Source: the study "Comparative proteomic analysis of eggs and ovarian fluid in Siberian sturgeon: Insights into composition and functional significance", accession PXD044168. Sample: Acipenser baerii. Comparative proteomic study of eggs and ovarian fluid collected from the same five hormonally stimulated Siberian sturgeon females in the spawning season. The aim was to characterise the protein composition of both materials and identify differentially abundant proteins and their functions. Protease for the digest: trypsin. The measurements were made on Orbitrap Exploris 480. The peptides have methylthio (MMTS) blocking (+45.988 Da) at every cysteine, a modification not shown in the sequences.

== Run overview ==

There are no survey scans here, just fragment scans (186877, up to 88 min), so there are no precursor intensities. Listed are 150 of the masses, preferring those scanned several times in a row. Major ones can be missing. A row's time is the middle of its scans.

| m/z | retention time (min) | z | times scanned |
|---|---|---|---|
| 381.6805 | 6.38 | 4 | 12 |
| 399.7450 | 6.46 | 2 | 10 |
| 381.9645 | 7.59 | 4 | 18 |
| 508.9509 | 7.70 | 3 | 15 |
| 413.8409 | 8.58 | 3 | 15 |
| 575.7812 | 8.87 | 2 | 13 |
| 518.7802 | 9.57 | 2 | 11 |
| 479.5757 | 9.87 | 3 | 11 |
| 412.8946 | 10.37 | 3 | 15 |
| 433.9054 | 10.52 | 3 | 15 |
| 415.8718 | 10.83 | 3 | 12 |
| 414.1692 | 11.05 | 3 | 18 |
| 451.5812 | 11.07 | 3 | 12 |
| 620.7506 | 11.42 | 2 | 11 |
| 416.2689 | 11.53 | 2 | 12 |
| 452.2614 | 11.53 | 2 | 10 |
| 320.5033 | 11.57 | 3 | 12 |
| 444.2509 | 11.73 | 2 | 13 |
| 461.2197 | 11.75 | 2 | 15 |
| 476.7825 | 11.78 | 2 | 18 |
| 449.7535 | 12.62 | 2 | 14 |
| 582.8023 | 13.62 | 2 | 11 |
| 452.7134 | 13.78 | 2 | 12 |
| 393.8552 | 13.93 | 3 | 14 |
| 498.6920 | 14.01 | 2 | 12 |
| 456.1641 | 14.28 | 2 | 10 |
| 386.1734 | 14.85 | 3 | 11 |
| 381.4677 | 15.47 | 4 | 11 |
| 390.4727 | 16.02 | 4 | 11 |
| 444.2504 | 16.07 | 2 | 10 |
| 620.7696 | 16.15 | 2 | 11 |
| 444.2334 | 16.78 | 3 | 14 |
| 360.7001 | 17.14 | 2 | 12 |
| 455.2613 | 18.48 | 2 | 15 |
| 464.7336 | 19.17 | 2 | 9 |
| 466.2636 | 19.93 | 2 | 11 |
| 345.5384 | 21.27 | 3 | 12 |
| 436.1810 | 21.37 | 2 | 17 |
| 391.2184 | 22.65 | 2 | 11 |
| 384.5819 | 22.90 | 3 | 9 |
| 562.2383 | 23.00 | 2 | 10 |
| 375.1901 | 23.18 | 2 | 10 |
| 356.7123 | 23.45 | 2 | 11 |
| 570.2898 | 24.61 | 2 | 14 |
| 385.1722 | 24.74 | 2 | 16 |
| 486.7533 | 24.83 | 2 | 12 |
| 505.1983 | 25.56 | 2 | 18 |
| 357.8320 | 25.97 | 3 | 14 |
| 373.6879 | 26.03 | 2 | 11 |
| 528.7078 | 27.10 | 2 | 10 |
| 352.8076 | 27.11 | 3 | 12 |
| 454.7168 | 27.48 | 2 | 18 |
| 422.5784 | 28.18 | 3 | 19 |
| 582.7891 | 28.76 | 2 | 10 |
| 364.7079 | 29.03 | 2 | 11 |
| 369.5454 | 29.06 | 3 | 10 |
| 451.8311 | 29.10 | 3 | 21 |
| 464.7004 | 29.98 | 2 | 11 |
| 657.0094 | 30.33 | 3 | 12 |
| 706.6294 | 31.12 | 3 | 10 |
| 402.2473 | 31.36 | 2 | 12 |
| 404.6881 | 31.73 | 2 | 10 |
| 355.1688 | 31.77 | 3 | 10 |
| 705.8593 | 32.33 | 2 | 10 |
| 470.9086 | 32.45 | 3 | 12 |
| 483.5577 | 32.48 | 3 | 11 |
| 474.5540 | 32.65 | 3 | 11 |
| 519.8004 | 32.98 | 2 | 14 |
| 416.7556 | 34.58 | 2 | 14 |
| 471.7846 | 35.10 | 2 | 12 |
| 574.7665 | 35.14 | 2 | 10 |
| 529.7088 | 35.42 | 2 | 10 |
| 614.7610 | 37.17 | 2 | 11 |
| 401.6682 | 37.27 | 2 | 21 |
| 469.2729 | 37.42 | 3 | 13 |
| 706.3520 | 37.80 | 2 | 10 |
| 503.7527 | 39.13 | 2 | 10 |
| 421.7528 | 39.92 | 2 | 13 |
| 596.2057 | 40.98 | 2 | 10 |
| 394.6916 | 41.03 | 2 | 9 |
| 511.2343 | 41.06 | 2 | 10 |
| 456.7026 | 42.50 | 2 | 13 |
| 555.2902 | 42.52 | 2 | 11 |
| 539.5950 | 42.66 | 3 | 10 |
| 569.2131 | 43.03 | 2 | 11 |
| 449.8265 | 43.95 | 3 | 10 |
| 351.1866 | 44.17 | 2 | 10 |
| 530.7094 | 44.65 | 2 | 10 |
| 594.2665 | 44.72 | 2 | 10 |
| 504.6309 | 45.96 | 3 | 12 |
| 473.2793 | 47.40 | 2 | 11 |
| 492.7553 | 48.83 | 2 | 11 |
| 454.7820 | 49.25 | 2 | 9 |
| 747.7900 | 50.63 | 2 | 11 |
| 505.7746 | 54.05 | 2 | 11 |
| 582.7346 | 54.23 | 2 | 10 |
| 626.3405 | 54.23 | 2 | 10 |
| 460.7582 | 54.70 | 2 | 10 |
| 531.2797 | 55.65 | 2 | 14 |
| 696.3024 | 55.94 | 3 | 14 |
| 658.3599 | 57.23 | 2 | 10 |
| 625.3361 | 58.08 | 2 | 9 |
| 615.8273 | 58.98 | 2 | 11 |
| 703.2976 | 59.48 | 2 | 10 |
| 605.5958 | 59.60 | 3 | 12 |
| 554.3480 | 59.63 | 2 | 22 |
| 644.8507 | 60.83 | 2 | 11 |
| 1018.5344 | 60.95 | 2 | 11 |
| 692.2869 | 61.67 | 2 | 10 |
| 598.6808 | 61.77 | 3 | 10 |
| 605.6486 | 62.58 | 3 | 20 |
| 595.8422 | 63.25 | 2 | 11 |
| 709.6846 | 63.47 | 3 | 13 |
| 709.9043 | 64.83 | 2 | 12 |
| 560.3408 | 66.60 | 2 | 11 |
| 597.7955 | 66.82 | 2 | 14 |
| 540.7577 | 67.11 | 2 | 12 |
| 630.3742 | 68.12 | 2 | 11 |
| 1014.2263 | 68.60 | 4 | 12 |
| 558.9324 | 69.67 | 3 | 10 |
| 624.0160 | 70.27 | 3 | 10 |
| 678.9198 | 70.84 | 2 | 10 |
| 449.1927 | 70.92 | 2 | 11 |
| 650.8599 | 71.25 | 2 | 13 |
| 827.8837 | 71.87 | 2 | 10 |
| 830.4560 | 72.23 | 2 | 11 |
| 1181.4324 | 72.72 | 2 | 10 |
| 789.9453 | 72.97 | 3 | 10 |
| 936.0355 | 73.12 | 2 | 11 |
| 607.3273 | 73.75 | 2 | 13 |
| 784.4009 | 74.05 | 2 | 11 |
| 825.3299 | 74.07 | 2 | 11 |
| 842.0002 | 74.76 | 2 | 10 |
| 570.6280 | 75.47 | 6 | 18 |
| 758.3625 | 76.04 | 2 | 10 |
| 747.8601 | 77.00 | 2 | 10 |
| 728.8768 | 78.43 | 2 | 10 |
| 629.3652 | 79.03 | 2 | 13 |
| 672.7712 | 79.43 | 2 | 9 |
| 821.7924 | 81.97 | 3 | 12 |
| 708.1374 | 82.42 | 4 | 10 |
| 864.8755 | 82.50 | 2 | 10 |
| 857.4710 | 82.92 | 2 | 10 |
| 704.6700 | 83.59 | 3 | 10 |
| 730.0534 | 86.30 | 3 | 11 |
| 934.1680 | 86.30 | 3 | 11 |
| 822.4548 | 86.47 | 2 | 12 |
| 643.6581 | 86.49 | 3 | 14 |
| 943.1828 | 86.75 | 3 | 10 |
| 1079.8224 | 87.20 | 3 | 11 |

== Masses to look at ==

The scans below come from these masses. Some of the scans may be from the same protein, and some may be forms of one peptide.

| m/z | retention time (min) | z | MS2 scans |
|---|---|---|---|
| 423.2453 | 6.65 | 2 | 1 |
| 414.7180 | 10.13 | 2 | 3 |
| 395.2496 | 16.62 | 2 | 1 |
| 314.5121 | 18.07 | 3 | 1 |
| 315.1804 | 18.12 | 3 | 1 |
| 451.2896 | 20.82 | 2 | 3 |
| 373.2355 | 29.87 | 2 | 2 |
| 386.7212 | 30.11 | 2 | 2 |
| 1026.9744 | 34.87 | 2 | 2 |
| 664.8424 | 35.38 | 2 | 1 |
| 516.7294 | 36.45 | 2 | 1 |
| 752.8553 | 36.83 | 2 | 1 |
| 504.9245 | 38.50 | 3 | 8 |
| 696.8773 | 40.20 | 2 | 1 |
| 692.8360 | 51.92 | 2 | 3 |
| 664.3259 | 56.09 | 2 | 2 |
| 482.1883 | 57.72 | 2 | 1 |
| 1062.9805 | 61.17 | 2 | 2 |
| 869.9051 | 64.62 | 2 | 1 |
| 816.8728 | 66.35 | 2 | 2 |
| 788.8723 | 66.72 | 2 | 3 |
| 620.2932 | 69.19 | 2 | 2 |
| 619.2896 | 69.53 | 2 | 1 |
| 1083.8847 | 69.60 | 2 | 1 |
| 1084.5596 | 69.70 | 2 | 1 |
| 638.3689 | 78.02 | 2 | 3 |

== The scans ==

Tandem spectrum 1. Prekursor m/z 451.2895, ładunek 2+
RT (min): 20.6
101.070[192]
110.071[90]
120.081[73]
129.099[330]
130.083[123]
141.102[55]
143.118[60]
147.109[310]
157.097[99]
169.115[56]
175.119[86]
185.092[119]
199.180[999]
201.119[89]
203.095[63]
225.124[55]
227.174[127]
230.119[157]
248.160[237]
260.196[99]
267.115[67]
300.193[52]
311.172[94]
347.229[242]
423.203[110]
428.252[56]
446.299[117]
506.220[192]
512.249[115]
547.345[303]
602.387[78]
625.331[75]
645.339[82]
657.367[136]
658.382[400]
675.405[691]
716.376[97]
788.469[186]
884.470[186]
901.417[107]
Identified fragments:
- 248.160: y2
- 347.229: y3
- 446.299: y4
- 547.345: y5
- 675.405: y6
- 227.174: b2
- 658.382: y6-NH3
- 199.180: a2
- 300.193: int. TVV
- 428.252: int. QTVV
- 101.070: imm. Q
Matches: {"LIQTVVTK": "99%"}

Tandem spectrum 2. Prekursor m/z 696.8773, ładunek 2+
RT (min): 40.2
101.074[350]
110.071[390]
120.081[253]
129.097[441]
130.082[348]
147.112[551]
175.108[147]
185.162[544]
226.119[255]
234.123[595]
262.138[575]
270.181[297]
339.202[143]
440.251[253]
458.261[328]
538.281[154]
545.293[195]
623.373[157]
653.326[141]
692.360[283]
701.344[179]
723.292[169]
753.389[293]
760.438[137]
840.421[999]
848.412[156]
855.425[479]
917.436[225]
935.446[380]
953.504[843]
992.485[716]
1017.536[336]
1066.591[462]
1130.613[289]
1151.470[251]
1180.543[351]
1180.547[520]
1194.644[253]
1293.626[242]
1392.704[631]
Identified fragments:
- 753.389: y7
- 840.421: y8
- 953.504: y9
- 1066.591: y10
- 1194.644: y11
- 440.251: b4
- 339.202: int. PQL
Matches: {"TPQLISGAVTYSR": "90%"}

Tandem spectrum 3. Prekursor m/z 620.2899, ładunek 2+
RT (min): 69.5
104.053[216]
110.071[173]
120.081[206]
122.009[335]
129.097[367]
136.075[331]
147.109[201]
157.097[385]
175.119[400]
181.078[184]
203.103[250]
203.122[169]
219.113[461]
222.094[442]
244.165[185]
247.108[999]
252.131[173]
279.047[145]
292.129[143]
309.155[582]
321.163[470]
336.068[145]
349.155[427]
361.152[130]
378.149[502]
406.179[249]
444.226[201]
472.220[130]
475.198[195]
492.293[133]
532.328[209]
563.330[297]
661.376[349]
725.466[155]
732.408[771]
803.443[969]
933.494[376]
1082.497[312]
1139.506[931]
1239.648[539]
Identified fragments:
- 175.119: y1
- 532.328: y4
- 661.376: y5
- 732.408: y6
- 803.443: y7
- 157.097: b2
- 336.068: int. GCE
- 104.053: imm. M
Matches: {"VGCEAAEMLLR via the M+2 peak": "99%"}

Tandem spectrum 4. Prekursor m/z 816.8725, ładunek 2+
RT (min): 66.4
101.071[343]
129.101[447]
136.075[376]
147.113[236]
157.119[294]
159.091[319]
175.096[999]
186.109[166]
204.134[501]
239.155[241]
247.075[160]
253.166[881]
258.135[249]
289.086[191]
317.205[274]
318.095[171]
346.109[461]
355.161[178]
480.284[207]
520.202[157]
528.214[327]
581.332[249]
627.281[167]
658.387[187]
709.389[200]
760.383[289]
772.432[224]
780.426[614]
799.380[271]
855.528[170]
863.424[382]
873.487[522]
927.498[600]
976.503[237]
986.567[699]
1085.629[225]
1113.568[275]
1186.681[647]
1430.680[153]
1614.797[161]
Identified fragments:
- 147.113: y1
- 204.134: y2
- 480.284: y4
- 581.332: y5
- 709.389: y6
- 780.426: y7
- 927.498: y8
- 1113.568: y9
- 1430.680: y12
- 129.101: y1-H2O
- 318.095: int. DSD
- 101.071: imm. Q
- 136.075: imm. Y
- 159.091: imm. W
Matches: {"AMDSDWFAQTYIGK": "99%"}

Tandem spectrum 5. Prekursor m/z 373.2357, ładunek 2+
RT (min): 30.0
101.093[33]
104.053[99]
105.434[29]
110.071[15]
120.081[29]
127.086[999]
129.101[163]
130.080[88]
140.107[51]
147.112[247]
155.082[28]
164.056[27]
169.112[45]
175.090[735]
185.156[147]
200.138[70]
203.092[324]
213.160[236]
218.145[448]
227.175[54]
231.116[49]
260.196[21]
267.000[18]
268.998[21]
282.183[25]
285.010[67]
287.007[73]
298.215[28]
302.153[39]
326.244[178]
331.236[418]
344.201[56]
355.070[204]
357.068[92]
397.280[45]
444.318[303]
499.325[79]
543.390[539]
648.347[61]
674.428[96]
Identified fragments:
- 147.112: y1
- 331.236: y3
- 444.318: y4
- 543.390: y5
- 674.428: y6
- 302.153: b3
- 129.101: y1-H2O
- 200.138: y2-H2O
- 175.090: a2
- 298.215: int. ILA
- 326.244: int. VIL
- 344.201: int. MVI
- 397.280: int. VILA
- 104.053: imm. M
Matches: {"AMVILAK": "98%"}

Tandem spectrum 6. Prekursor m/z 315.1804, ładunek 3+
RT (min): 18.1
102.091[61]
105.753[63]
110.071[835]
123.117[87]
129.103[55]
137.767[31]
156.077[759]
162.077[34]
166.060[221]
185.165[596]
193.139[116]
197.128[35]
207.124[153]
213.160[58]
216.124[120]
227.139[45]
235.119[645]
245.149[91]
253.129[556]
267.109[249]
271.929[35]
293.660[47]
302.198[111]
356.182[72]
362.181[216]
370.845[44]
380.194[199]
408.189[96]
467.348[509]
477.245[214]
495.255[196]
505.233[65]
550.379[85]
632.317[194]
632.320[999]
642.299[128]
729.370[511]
Identified fragments:
- 156.077: y1
- 253.129: y2
- 495.255: y4
- 632.317: y5
- 729.370: y6
- 213.160: b2
- 235.119: y2-H2O
- 477.245: y4-H2O
- 356.182: y6-H2O++
- 185.165: a2
- 197.128: int. VP
- 267.109: int. HE
- 362.181: int. HEL-H2O
- 380.194: int. HEL
- 110.071: imm. H
Matches: {"LVPHELPH via the M+2 peak": "99%"}

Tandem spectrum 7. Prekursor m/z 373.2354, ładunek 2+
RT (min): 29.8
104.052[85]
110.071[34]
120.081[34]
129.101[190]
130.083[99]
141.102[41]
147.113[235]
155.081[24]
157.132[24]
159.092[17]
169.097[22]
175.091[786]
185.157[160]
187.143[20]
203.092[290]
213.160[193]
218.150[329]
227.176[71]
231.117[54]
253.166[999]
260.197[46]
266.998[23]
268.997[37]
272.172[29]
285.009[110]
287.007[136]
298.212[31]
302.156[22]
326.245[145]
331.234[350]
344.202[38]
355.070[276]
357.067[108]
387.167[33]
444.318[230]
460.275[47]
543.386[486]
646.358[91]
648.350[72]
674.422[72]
Same precursor as scan 5 and at about the same time. Shared peaks include that scan's b3, y1, y3, y4, y5 and y6.
Identified fragments:
- 147.113: y1
- 218.150: y2
- 331.234: y3
- 444.318: y4
- 543.386: y5
- 674.422: y6
- 302.156: b3
- 129.101: y1-H2O
- 175.091: a2
- 213.160: int. VI
- 227.176: int. IL
- 231.117: int. MV
- 298.212: int. ILA
- 326.245: int. VIL
- 344.202: int. MVI
- 104.052: imm. M
Matches: {"AMVILAK": "99%"}

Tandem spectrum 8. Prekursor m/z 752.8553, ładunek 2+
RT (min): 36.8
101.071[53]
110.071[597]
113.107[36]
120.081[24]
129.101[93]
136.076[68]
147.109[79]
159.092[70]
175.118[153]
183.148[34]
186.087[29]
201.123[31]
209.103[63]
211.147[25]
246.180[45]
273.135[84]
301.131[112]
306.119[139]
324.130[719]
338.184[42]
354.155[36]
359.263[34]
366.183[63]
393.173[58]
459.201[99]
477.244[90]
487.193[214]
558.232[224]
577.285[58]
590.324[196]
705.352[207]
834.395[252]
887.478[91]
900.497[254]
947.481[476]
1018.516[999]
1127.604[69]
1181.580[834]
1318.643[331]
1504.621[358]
Identified fragments:
- 175.118: y1
- 477.244: y4
- 590.324: y5
- 705.352: y6
- 834.395: y7
- 947.481: y8
- 1018.516: y9
- 1181.580: y10
- 1318.643: y11
- 324.130: b3
- 487.193: b4
- 558.232: b5
- 306.119: b3-H2O
- 459.201: a4
- 201.123: int. LS
- 209.103: int. AH
- 273.135: int. HY-CO
- 301.131: int. HY
- 101.071: imm. Q
- 110.071: imm. H
- 136.076: imm. Y
Matches: {"DAHYALEDLSQSR": "99%"}

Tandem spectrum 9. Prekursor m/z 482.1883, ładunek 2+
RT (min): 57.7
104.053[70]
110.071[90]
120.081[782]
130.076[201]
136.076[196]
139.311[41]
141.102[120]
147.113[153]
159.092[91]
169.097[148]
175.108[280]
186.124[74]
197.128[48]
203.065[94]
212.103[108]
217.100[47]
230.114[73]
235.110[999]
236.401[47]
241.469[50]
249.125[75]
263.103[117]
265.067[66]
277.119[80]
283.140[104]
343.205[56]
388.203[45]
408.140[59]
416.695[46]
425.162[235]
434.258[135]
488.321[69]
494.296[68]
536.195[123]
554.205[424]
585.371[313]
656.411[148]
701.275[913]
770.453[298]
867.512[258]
Identified fragments:
- 425.162: y3
- 554.205: y4
- 701.275: y5
- 263.103: b2
- 408.140: y3-NH3
- 536.195: y4-H2O
- 235.110: a2
- 249.125: int. FE-CO
- 277.119: int. FE
- 120.081: imm. F
Matches: {"DFFETCR": "90%"}

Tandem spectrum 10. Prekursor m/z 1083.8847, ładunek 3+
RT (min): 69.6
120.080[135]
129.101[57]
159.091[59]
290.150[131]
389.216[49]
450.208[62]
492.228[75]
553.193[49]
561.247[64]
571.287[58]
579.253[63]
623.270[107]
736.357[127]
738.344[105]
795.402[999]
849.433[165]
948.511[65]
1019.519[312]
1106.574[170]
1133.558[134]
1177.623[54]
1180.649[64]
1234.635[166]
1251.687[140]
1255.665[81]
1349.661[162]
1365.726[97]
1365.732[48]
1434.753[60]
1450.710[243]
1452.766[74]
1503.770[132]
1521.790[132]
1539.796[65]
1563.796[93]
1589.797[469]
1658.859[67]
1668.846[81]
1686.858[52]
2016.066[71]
Identified fragments:
- 492.228: y4
- 623.270: y5
- 736.357: y6
- 849.433: y7
- 948.511: y8
- 1106.574: y10
- 1177.623: y11
- 1234.635: y12
- 1349.661: y13
- 1450.710: y14
- 1563.796: y15
- 1589.797: y31++
- 290.150: b3
- 389.216: b4
- 1180.649: b12
- 1251.687: b13
- 1365.726: b14
- 1452.766: b15
- 1539.796: b16
- 1686.858: b17
- 129.101: y1-H2O
- 1434.753: b15-H2O
- 1521.790: b16-H2O
- 1668.846: b17-H2O
- 1658.859: a17
- 120.080: imm. F
Matches: {"AAFVKPHGTVTAANSSFLTDGASAVLLMSEEK": "99%"}

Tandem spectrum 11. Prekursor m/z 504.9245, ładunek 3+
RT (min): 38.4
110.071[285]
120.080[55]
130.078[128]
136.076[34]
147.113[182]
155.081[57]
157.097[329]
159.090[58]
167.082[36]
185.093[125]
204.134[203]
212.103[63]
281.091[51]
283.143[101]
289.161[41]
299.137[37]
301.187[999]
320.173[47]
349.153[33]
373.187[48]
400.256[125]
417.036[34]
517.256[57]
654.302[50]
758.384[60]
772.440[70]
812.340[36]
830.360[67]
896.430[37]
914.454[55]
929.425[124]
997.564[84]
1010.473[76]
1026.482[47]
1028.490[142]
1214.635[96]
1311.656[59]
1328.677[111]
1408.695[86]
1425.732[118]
Identified fragments:
- 147.113: y1
- 204.134: y2
- 301.187: y3
- 400.256: y4
- 772.440: y7
- 1214.635: y11
- 1328.677: y12
- 1425.732: y13
- 185.093: b2
- 299.137: b3
- 1311.656: y12-NH3
- 1408.695: y13-NH3
- 167.082: b2-H2O
- 157.097: a2
- 155.081: int. PG
- 212.103: int. PN
- 349.153: int. NSF
- 373.187: int. SWV
- 654.302: int. PNSFAH
- 110.071: imm. H
- 120.080: imm. F
- 159.090: imm. W
Matches: {"SPNSFAHSWVVPGK": "99%"}

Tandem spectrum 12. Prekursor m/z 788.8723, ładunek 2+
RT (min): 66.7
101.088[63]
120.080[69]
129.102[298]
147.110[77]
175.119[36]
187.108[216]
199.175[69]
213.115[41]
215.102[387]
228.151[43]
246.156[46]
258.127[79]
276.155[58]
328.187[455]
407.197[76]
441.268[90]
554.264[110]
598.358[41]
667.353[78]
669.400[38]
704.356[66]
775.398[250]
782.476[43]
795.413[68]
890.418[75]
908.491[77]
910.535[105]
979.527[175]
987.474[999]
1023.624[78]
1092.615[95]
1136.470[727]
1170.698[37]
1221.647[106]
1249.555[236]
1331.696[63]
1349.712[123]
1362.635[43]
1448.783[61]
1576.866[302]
Identified fragments:
- 175.119: y1
- 246.156: y2
- 704.356: y6
- 775.398: y7
- 890.418: y8
- 987.474: y9
- 1136.470: y10
- 1249.555: y11
- 1362.635: y12
- 215.102: b2
- 328.187: b3
- 441.268: b4
- 187.108: a2
Matches: {"DVLLCPDASLEEAR": "99%"}
Further peaks fit a co-eluting peptide: KVQEIALQIFMEK, charge 2, m/z 788.94; its peaks: y2 276.155, y3 407.197, y4 554.264, b5 598.358, y5 667.353, b7 782.476, y7 908.491, b8 910.535, y8 979.527, b9 1023.624, y9 1092.615, y10 1221.647, y11 1349.712, y12 1448.783

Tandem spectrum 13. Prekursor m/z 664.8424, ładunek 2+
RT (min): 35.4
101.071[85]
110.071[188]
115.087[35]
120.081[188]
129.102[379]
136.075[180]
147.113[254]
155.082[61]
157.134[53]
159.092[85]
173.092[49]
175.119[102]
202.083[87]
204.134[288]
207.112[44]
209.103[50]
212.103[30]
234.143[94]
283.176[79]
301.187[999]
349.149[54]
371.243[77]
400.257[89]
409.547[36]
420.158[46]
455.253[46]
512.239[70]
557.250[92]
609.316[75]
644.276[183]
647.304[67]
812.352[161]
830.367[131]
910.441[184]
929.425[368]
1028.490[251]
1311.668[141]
Relative to scan 11, this peptide measures about 184.08 Da lighter. Recurring here: that scan's y1, y2, y3 and y4.
Identified fragments:
- 147.113: y1
- 204.134: y2
- 301.187: y3
- 400.257: y4
- 455.253: y8++
- 202.083: b2
- 349.149: b3
- 557.250: b5
- 644.276: b6
- 830.367: b7
- 929.425: b8
- 1028.490: b9
- 129.102: y1-H2O
- 283.176: y3-H2O
- 812.352: b7-H2O
- 155.082: int. PG
- 209.103: int. AH
- 110.071: imm. H
- 120.081: imm. F
- 159.092: imm. W
Matches: {"NSFAHSWVVPGK": "99%"}

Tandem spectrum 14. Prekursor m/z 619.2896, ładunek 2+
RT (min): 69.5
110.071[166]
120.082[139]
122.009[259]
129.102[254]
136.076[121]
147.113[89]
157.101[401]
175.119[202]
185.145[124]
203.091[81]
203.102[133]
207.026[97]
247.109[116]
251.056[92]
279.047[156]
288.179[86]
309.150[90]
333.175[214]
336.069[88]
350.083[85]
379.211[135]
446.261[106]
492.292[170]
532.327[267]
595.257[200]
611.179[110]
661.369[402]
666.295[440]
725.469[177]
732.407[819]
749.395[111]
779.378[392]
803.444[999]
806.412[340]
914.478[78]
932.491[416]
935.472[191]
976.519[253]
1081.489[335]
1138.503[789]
Identified fragments:
- 175.119: y1
- 532.327: y4
- 661.369: y5
- 732.407: y6
- 803.444: y7
- 932.491: y8
- 1081.489: y9
- 1138.503: y10
- 914.478: y8-H2O
- 129.102: a2
- 207.026: int. GC
- 279.047: int. CE
- 336.069: int. GCE
- 350.083: int. CEA
Matches: {"VGCEAAEMLLR": "99%"}
Further peaks fit a co-eluting peptide: VAHALQEGLGVIACIGEK, charge 3, m/z 618.66; its peaks: y1 147.113, y3 333.175, b4 379.211, y4 446.261, b5 492.292, y5 595.257, y6 666.295, b7 749.395, y7 779.378, b8 806.412, y9 935.472, b10 976.519

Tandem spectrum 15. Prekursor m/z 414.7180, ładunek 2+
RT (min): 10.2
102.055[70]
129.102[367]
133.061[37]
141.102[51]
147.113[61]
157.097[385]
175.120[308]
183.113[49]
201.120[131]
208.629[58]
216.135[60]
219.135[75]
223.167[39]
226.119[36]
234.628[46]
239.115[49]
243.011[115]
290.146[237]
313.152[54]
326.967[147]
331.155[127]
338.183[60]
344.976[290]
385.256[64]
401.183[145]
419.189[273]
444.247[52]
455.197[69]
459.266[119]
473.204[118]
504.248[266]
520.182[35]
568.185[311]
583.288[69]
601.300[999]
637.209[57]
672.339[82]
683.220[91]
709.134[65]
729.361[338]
Identified fragments:
- 147.113: y1
- 504.248: y4
- 601.300: y5
- 672.339: y6
- 729.361: y7
- 157.097: b2
- 583.288: y5-H2O
- 129.102: a2
- 226.119: int. GAP
- 455.197: int. PPME
- 102.055: imm. E
Matches: {"VGAPPMEK": "99%"}

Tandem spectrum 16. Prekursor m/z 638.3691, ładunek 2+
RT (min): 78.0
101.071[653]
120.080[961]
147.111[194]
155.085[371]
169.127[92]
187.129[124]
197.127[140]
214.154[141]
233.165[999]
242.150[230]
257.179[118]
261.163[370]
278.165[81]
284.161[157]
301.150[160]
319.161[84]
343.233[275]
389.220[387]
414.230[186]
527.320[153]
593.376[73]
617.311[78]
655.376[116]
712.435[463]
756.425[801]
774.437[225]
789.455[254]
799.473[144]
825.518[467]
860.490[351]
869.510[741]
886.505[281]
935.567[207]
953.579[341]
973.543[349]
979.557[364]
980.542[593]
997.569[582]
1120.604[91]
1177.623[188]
Identified fragments:
- 147.111: y1
- 789.455: y7
- 860.490: y8
- 284.161: b3-H2O
Matches: {"LSTLAGLDILMK via the M+1 peak": "60%"}

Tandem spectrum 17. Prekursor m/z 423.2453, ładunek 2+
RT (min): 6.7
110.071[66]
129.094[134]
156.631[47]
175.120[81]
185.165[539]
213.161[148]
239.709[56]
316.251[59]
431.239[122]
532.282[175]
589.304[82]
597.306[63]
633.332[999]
Identified fragments:
- 175.120: y1
- 431.239: y4
- 532.282: y5
- 633.332: y6
- 213.161: b2
- 185.165: a2
Matches: {"LVTTAANR": "85%"}

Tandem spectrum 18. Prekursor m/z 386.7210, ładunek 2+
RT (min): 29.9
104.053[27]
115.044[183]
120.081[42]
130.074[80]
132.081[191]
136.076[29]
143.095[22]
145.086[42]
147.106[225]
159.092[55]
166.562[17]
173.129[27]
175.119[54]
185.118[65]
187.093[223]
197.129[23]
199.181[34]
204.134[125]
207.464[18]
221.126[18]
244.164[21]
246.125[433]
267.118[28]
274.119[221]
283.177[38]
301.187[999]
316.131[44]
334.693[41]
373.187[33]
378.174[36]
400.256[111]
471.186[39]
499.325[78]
Compared with scan 13, this peptide measures about 556.24 Da lighter. The peaks in common include that scan's y2, y3 and y4. Shifted by that mass: that scan's b7 to 274.119 (b2 here), b8 to 373.187 (b3 here).
Identified fragments:
- 204.134: y2
- 301.187: y3
- 400.256: y4
- 499.325: y5
- 274.119: b2
- 373.187: b3
- 283.177: y3-H2O
- 334.693: y6-NH3++
- 246.125: a2
- 197.129: int. VP
- 159.092: imm. W
Matches: {"SWVVPGK": "90%"}

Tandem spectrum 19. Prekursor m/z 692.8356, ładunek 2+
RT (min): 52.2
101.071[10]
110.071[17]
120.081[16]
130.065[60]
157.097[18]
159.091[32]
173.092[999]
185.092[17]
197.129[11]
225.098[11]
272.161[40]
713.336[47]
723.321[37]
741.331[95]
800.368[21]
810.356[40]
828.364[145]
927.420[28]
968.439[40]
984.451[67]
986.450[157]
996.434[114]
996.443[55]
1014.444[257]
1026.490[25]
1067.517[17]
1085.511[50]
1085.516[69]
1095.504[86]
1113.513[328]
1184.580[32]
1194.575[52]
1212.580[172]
Relative to scan 11, the neutral mass is about 128.10 Da lighter. Shared peaks include that scan's b2. Shifted by that mass: that scan's y3 to 173.092 (y2 here), y4 to 272.161 (y3 here).
Identified fragments:
- 173.092: y2
- 272.161: y3
- 185.092: b2
- 741.331: b7
- 828.364: b8
- 1014.444: b9
- 1113.513: b10
- 1212.580: b11
- 723.321: b7-H2O
- 810.356: b8-H2O
- 996.434: b9-H2O
- 1095.504: b10-H2O
- 1194.575: b11-H2O
- 157.097: a2
- 713.336: a7
- 800.368: a8
- 986.450: a9
- 1085.516: a10
- 1184.580: a11
- 197.129: int. VP
- 225.098: int. HS
- 110.071: imm. H
- 120.081: imm. F
- 159.091: imm. W
Matches: {"SPNSFAHSWVVPG": "99%"}

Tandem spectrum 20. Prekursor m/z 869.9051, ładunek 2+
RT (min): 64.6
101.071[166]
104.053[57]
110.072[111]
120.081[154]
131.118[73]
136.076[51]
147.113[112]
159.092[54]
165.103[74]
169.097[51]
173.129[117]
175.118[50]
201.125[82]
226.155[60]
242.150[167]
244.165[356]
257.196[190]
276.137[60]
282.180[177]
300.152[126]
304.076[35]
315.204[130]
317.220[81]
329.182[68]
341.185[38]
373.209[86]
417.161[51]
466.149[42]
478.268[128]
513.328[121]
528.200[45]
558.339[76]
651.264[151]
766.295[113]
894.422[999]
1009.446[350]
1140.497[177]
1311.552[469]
Identified fragments:
- 147.113: y1
- 244.165: y2
- 315.204: y3
- 478.268: y4
- 894.422: y8
- 1009.446: y9
- 1140.497: y10
- 1311.552: y12
- 226.155: y2-H2O
- 169.097: b2-H2O
- 282.180: b3-H2O
- 173.129: int. SL-CO
- 201.125: int. SL
- 242.150: int. LQ
- 329.182: int. SLQ
- 417.161: int. PCGL
- 651.264: int. PCGLYA
- 101.071: imm. Q
- 104.053: imm. M
- 136.076: imm. Y
Matches: {"VSLQGNMDPCGLYAPK": "99%"}

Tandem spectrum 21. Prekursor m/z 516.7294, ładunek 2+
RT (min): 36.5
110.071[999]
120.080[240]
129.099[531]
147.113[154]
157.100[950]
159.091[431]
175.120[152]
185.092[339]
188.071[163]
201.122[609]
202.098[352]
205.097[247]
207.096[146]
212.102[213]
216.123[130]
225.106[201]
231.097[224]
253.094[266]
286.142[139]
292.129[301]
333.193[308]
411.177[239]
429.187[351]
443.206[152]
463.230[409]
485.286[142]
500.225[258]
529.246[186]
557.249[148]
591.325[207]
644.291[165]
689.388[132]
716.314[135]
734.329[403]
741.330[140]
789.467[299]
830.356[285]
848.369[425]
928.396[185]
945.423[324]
Compared with scan 11, the neutral mass is about 480.31 Da lighter. The peaks in common include scan 11's b2. Moved by the same mass: that scan's y7 to 292.129 (y2 here), y11 to 734.329 (y6 here), y12 to 848.369 (y7 here), y13 to 945.423 (y8 here).
Identified fragments:
- 205.097: y1
- 292.129: y2
- 429.187: y3
- 500.225: y4
- 734.329: y6
- 848.369: y7
- 945.423: y8
- 185.092: b2
- 741.330: b7
- 411.177: y3-H2O
- 716.314: y6-H2O
- 830.356: y7-H2O
- 928.396: y8-NH3
- 212.102: int. PN
- 443.206: int. SFAH
- 110.071: imm. H
- 120.080: imm. F
- 159.091: imm. W
Matches: {"SPNSFAHSW": "99%"}

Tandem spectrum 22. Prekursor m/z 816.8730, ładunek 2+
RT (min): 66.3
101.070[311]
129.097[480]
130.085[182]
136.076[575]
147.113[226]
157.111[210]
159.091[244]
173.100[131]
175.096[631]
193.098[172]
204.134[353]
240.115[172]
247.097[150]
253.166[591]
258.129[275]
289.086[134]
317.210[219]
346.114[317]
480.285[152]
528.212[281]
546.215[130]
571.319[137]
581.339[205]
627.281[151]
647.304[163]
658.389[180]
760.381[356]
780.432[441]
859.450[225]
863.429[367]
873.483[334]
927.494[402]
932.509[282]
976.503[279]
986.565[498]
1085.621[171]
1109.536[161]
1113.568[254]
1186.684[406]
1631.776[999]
Same precursor as scan 4 and at about the same time. Recurring here: that scan's y1, y2, y4, y5, y7, y8 and y9.
Identified fragments:
- 147.113: y1
- 204.134: y2
- 480.285: y4
- 581.339: y5
- 780.432: y7
- 927.494: y8
- 1113.568: y9
- 130.085: y1-NH3
- 101.070: imm. Q
- 136.076: imm. Y
- 159.091: imm. W
Matches: {"AMDSDWFAQTYIGK": "99%"}

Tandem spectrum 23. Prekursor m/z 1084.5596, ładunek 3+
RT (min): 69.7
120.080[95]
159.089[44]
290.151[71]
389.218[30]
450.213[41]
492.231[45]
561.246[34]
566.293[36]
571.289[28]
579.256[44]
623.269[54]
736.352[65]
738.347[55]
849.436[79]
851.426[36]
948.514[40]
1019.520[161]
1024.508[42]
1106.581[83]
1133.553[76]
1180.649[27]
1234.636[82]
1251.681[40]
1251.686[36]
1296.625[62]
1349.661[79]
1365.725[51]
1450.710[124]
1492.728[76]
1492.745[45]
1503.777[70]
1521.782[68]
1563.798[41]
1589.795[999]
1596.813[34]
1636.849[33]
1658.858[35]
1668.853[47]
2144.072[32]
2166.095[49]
Identified fragments:
- 492.231: y4
- 623.269: y5
- 736.352: y6
- 849.436: y7
- 948.514: y8
- 1106.581: y10
- 1234.636: y12
- 1349.661: y13
- 1450.710: y14
- 1563.798: y15
- 1589.795: y31++
- 290.151: b3
- 389.218: b4
- 1180.649: b12
- 1251.686: b13
- 1365.725: b14
- 2144.072: b22
- 1521.782: b16-H2O
- 1668.853: b17-H2O
- 120.080: imm. F
Matches: {"AAFVKPHGTVTAANSSFLTDGASAVLLMSEEK via the M+2 peak": "99%"}

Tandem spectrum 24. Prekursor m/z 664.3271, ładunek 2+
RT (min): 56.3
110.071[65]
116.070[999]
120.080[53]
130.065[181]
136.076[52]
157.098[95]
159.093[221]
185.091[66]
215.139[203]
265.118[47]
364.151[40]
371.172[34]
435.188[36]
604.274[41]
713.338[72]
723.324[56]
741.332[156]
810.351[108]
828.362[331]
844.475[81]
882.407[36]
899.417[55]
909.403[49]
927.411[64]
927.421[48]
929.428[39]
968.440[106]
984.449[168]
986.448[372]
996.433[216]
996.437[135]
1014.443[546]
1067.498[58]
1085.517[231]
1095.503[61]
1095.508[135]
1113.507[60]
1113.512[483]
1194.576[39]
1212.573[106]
Compared with scan 19, this peptide measures about 57.02 Da lighter. The peaks in common include scan 19's b2, b7, b8, b9, b10 and b11. Moved by the same mass: scan 19's y2 to 116.070 (y1 here), y3 to 215.139 (y2 here).
Identified fragments:
- 116.070: y1
- 215.139: y2
- 185.091: b2
- 604.274: b6
- 741.332: b7
- 371.172: b7++
- 828.362: b8
- 1014.443: b9
- 1113.512: b10
- 1212.573: b11
- 723.324: b7-H2O
- 810.351: b8-H2O
- 996.433: b9-H2O
- 1095.503: b10-H2O
- 1194.576: b11-H2O
- 157.098: a2
- 713.338: a7
- 986.448: a9
- 1085.517: a10
- 110.071: imm. H
- 120.080: imm. F
- 159.093: imm. W
Matches: {"SPNSFAHSWVVP": "99%"}

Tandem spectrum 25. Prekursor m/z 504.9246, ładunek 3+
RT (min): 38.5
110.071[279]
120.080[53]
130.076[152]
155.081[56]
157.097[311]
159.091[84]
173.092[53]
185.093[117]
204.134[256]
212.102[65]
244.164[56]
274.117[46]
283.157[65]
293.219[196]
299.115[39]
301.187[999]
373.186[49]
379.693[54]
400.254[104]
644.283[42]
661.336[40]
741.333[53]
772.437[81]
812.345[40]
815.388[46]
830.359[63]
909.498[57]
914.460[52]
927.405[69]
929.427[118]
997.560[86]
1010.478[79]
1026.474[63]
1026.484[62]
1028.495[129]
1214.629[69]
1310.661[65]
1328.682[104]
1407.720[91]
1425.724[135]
Same precursor as scan 11 and at about the same time. Shared peaks include that scan's b2, y2, y3, y4, y7, y11, y12 and y13.
Identified fragments:
- 204.134: y2
- 301.187: y3
- 400.254: y4
- 772.437: y7
- 909.498: y8
- 1214.629: y11
- 1328.682: y12
- 1425.724: y13
- 185.093: b2
- 741.333: b7
- 1310.661: y12-H2O
- 1407.720: y13-H2O
- 157.097: a2
- 155.081: int. PG
- 212.102: int. PN
- 274.117: int. SW
- 373.186: int. SWV
- 110.071: imm. H
- 120.080: imm. F
- 159.091: imm. W
Matches: {"SPNSFAHSWVVPGK": "99%"}

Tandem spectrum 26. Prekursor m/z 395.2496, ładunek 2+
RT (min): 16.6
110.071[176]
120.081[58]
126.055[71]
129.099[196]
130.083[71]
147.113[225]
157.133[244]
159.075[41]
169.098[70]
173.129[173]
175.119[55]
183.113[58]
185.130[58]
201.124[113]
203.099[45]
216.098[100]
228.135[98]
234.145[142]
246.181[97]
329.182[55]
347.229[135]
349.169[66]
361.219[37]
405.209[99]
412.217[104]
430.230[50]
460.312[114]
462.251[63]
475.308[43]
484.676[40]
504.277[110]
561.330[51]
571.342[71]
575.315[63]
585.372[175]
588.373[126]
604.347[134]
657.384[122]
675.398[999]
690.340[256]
Identified fragments:
- 147.113: y1
- 246.181: y2
- 347.229: y3
- 460.312: y4
- 588.373: y5
- 675.398: y6
- 201.124: b2
- 329.182: b3
- 571.342: y5-NH3
- 183.113: b2-H2O
- 173.129: a2
- 216.098: int. SQ
- 430.230: int. SQIT
Matches: {"LSQITVK via the M+1 peak": "99%"}

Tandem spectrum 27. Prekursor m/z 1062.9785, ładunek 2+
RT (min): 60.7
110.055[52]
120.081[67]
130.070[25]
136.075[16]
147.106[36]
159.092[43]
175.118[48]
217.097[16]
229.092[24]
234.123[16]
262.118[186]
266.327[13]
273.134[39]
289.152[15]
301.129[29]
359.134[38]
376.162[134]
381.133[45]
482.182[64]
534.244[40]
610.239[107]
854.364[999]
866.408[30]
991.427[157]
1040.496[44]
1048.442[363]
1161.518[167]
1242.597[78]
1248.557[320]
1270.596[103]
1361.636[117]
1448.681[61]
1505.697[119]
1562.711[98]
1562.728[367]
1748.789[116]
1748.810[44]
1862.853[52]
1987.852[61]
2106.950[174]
Identified fragments:
- 175.118: y1
- 381.133: y3
- 482.182: y4
- 610.239: y6
- 854.364: y8
- 991.427: y9
- 1048.442: y10
- 1161.518: y11
- 1248.557: y12
- 1361.636: y13
- 1448.681: y14
- 1505.697: y15
- 1562.728: y16
- 1748.789: y17
- 1862.853: y18
- 262.118: b2
- 376.162: b3
- 1270.596: b12
- 359.134: b3-NH3
- 234.123: a2
- 1242.597: a12
- 229.092: int. NN
- 273.134: int. NW-CO
- 301.129: int. NW
- 120.081: imm. F
- 159.092: imm. W
Matches: {"FNNWGGSLSLGHPFGATGCR via the M+1 peak": "99%"}

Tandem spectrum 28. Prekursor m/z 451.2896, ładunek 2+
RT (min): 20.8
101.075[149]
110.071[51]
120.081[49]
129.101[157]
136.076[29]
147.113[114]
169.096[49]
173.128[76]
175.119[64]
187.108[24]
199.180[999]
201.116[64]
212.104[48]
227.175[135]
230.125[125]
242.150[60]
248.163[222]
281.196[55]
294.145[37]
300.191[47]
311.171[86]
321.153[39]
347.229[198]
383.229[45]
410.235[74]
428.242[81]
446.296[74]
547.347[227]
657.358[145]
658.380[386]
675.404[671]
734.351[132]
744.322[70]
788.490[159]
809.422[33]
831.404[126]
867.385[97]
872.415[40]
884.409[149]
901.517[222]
Same precursor as scan 1 and at about the same time. Shared peaks include scan 1's b2, y2, y3, y4, y5 and y6.
Identified fragments:
- 147.113: y1
- 248.163: y2
- 347.229: y3
- 446.296: y4
- 547.347: y5
- 675.404: y6
- 788.490: y7
- 227.175: b2
- 129.101: y1-H2O
- 658.380: y6-NH3
- 199.180: a2
- 242.150: int. IQ
- 300.191: int. TVV
Matches: {"LIQTVVTK": "99%"}

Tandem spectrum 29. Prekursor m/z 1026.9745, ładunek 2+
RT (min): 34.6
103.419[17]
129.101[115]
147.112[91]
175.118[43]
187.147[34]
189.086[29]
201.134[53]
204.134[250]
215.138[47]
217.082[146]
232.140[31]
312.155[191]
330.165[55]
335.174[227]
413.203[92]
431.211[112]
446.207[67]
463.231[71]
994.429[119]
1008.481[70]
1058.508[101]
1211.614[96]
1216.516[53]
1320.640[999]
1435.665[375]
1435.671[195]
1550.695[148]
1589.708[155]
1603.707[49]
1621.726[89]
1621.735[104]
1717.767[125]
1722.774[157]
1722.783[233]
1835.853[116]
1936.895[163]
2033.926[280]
Identified fragments:
- 147.112: y1
- 204.134: y2
- 335.174: y3
- 463.231: y4
- 994.429: y9
- 1320.640: y12
- 1435.665: y13
- 1550.695: y14
- 1621.735: y15
- 1722.774: y16
- 1835.853: y17
- 1936.895: y18
- 217.082: b2
- 330.165: b3
- 431.211: b4
- 1058.508: b10
- 1589.708: b15
- 1717.767: b16
- 129.101: y1-H2O
- 446.207: y4-NH3
- 1603.707: y15-H2O
- 312.155: b3-H2O
- 413.203: b4-H2O
- 189.086: a2
- 215.138: int. TI
Matches: {"DTITADN(deam)GIRPSSMEQMGK via the M+1 peak": "90%"}

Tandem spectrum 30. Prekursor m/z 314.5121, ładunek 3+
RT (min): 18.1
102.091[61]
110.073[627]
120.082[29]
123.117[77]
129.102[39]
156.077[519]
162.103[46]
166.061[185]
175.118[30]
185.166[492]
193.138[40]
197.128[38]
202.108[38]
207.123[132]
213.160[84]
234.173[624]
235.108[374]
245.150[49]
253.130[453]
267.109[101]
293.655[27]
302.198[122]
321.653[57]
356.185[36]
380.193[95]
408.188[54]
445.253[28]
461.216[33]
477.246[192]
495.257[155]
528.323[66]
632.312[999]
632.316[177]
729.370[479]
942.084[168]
Identified fragments:
- 156.077: y1
- 253.130: y2
- 495.257: y4
- 632.316: y5
- 729.370: y6
- 213.160: b2
- 477.246: y4-H2O
- 356.185: y6-H2O++
- 185.166: a2
- 197.128: int. VP
- 267.109: int. HE
- 380.193: int. HEL
- 110.073: imm. H
Matches: {"LVPHELPH": "99%"}

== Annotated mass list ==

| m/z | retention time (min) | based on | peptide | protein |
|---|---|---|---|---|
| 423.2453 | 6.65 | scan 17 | LVTTAANR | Trifunctional enzyme subunit beta, mitochondrial (A0A662YMH9) |
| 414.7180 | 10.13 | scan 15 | VGAPPMEK | Trifunctional enzyme subunit beta, mitochondrial (A0A662YMH9) |
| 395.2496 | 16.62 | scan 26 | LSQITVK via the M+1 peak | ATP synthase subunit g (A0A444UDE5) |
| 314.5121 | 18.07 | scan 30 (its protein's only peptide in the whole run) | LVPHELPH | Cytochrome c oxidase subunit 5B, mitochondrial (A0A444V832) (rests on one peptide) |
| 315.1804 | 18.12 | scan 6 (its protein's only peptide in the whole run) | LVPHELPH via the M+2 peak | Cytochrome c oxidase subunit 5B, mitochondrial (A0A444V832) (rests on one peptide) |
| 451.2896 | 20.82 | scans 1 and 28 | LIQTVVTK | ATP synthase subunit g (A0A444UDE5) |
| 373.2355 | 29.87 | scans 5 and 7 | AMVILAK | PARK7 |
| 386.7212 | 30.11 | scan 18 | SWVVPGK | Vitellogenin (A0A662YPA3) |
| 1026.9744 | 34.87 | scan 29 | DTITADN(deam)GIRPSSMEQMGK via the M+1 peak | Trifunctional enzyme subunit beta, mitochondrial (A0A662YMH9) |
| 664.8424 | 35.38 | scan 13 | NSFAHSWVVPGK | Vitellogenin (A0A662YPA3) |
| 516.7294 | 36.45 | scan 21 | SPNSFAHSW | Vitellogenin (A0A662YPA3) |
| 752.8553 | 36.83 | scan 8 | DAHYALEDLSQSR | Uroporphyrinogen decarboxylase (A0A444U1T8) |
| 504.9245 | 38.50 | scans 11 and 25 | SPNSFAHSWVVPGK | Vitellogenin (A0A662YPA3) |
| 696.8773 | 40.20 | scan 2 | TPQLISGAVTYSR | ATP synthase subunit g (A0A444UDE5) |
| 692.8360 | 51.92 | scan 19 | SPNSFAHSWVVPG | Vitellogenin (A0A662YPA3) |
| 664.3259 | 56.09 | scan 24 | SPNSFAHSWVVP | Vitellogenin (A0A662YPA3) |
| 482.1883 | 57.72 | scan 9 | DFFETCR | Uroporphyrinogen decarboxylase (A0A444U1T8) |
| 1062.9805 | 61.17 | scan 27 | FNNWGGSLSLGHPFGATGCR via the M+1 peak | Trifunctional enzyme subunit beta, mitochondrial (A0A662YMH9) |
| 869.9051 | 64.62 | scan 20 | VSLQGNMDPCGLYAPK | Uroporphyrinogen decarboxylase (A0A444U1T8) |
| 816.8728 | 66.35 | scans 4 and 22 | AMDSDWFAQTYIGK | Trifunctional enzyme subunit beta, mitochondrial (A0A662YMH9) |
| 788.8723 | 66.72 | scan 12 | DVLLCPDASLEEAR | PARK7 |
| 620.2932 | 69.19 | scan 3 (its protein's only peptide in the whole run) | VGCEAAEMLLR via the M+2 peak | RNA 3'-terminal phosphate cyclase (A0A444TYX8) (rests on one peptide) |
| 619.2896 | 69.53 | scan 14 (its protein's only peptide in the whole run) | VGCEAAEMLLR | RNA 3'-terminal phosphate cyclase (A0A444TYX8) (rests on one peptide) |
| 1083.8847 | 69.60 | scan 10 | AAFVKPHGTVTAANSSFLTDGASAVLLMSEEK | Trifunctional enzyme subunit beta, mitochondrial (A0A662YMH9) |
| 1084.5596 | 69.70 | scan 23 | AAFVKPHGTVTAANSSFLTDGASAVLLMSEEK via the M+2 peak | Trifunctional enzyme subunit beta, mitochondrial (A0A662YMH9) |
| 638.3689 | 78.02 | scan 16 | LSTLAGLDILMK via the M+1 peak (uncertain) | Cullin-associated NEDD8-dissociated protein 1 (A0A662YQ46), if the peptide is right |

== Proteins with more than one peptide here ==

- Scans 1, 2, 26 and 28: 3 peptides of ATP synthase subunit g (EOD39_15263, A0A444UDE5, Acipenser ruthenus). These scans cover residues 8-28 and 69-75 of its 107 residues.
- Scans 4, 10, 15, 17, 22, 23, 27 and 29: 6 peptides of Trifunctional enzyme subunit beta, mitochondrial (EOD39_14722, A0A662YMH9, Acipenser ruthenus). These scans cover residues 241-259, 262-293, 360-373 and 377-412 of its 442 residues.
- Scans 5, 7 and 12: 2 peptides of protein deglycase (PARK7, A0AAD8FZ69, Acipenser oxyrinchus). These scans cover residues 6-12 and 49-62 of its 189 residues.
- Scans 8, 9 and 20: 3 peptides of Uroporphyrinogen decarboxylase (EOD39_9155, A0A444U1T8, Acipenser ruthenus). These scans cover residues 19-25, 229-241 and 264-279 of its 333 residues.
- Scans 11, 13, 18, 19, 21, 24 and 25: 6 peptides of Vitellogenin (EOD39_13742, A0A662YPA3, Acipenser ruthenus). These scans cover residues 1421-1434 of its 1531 residues.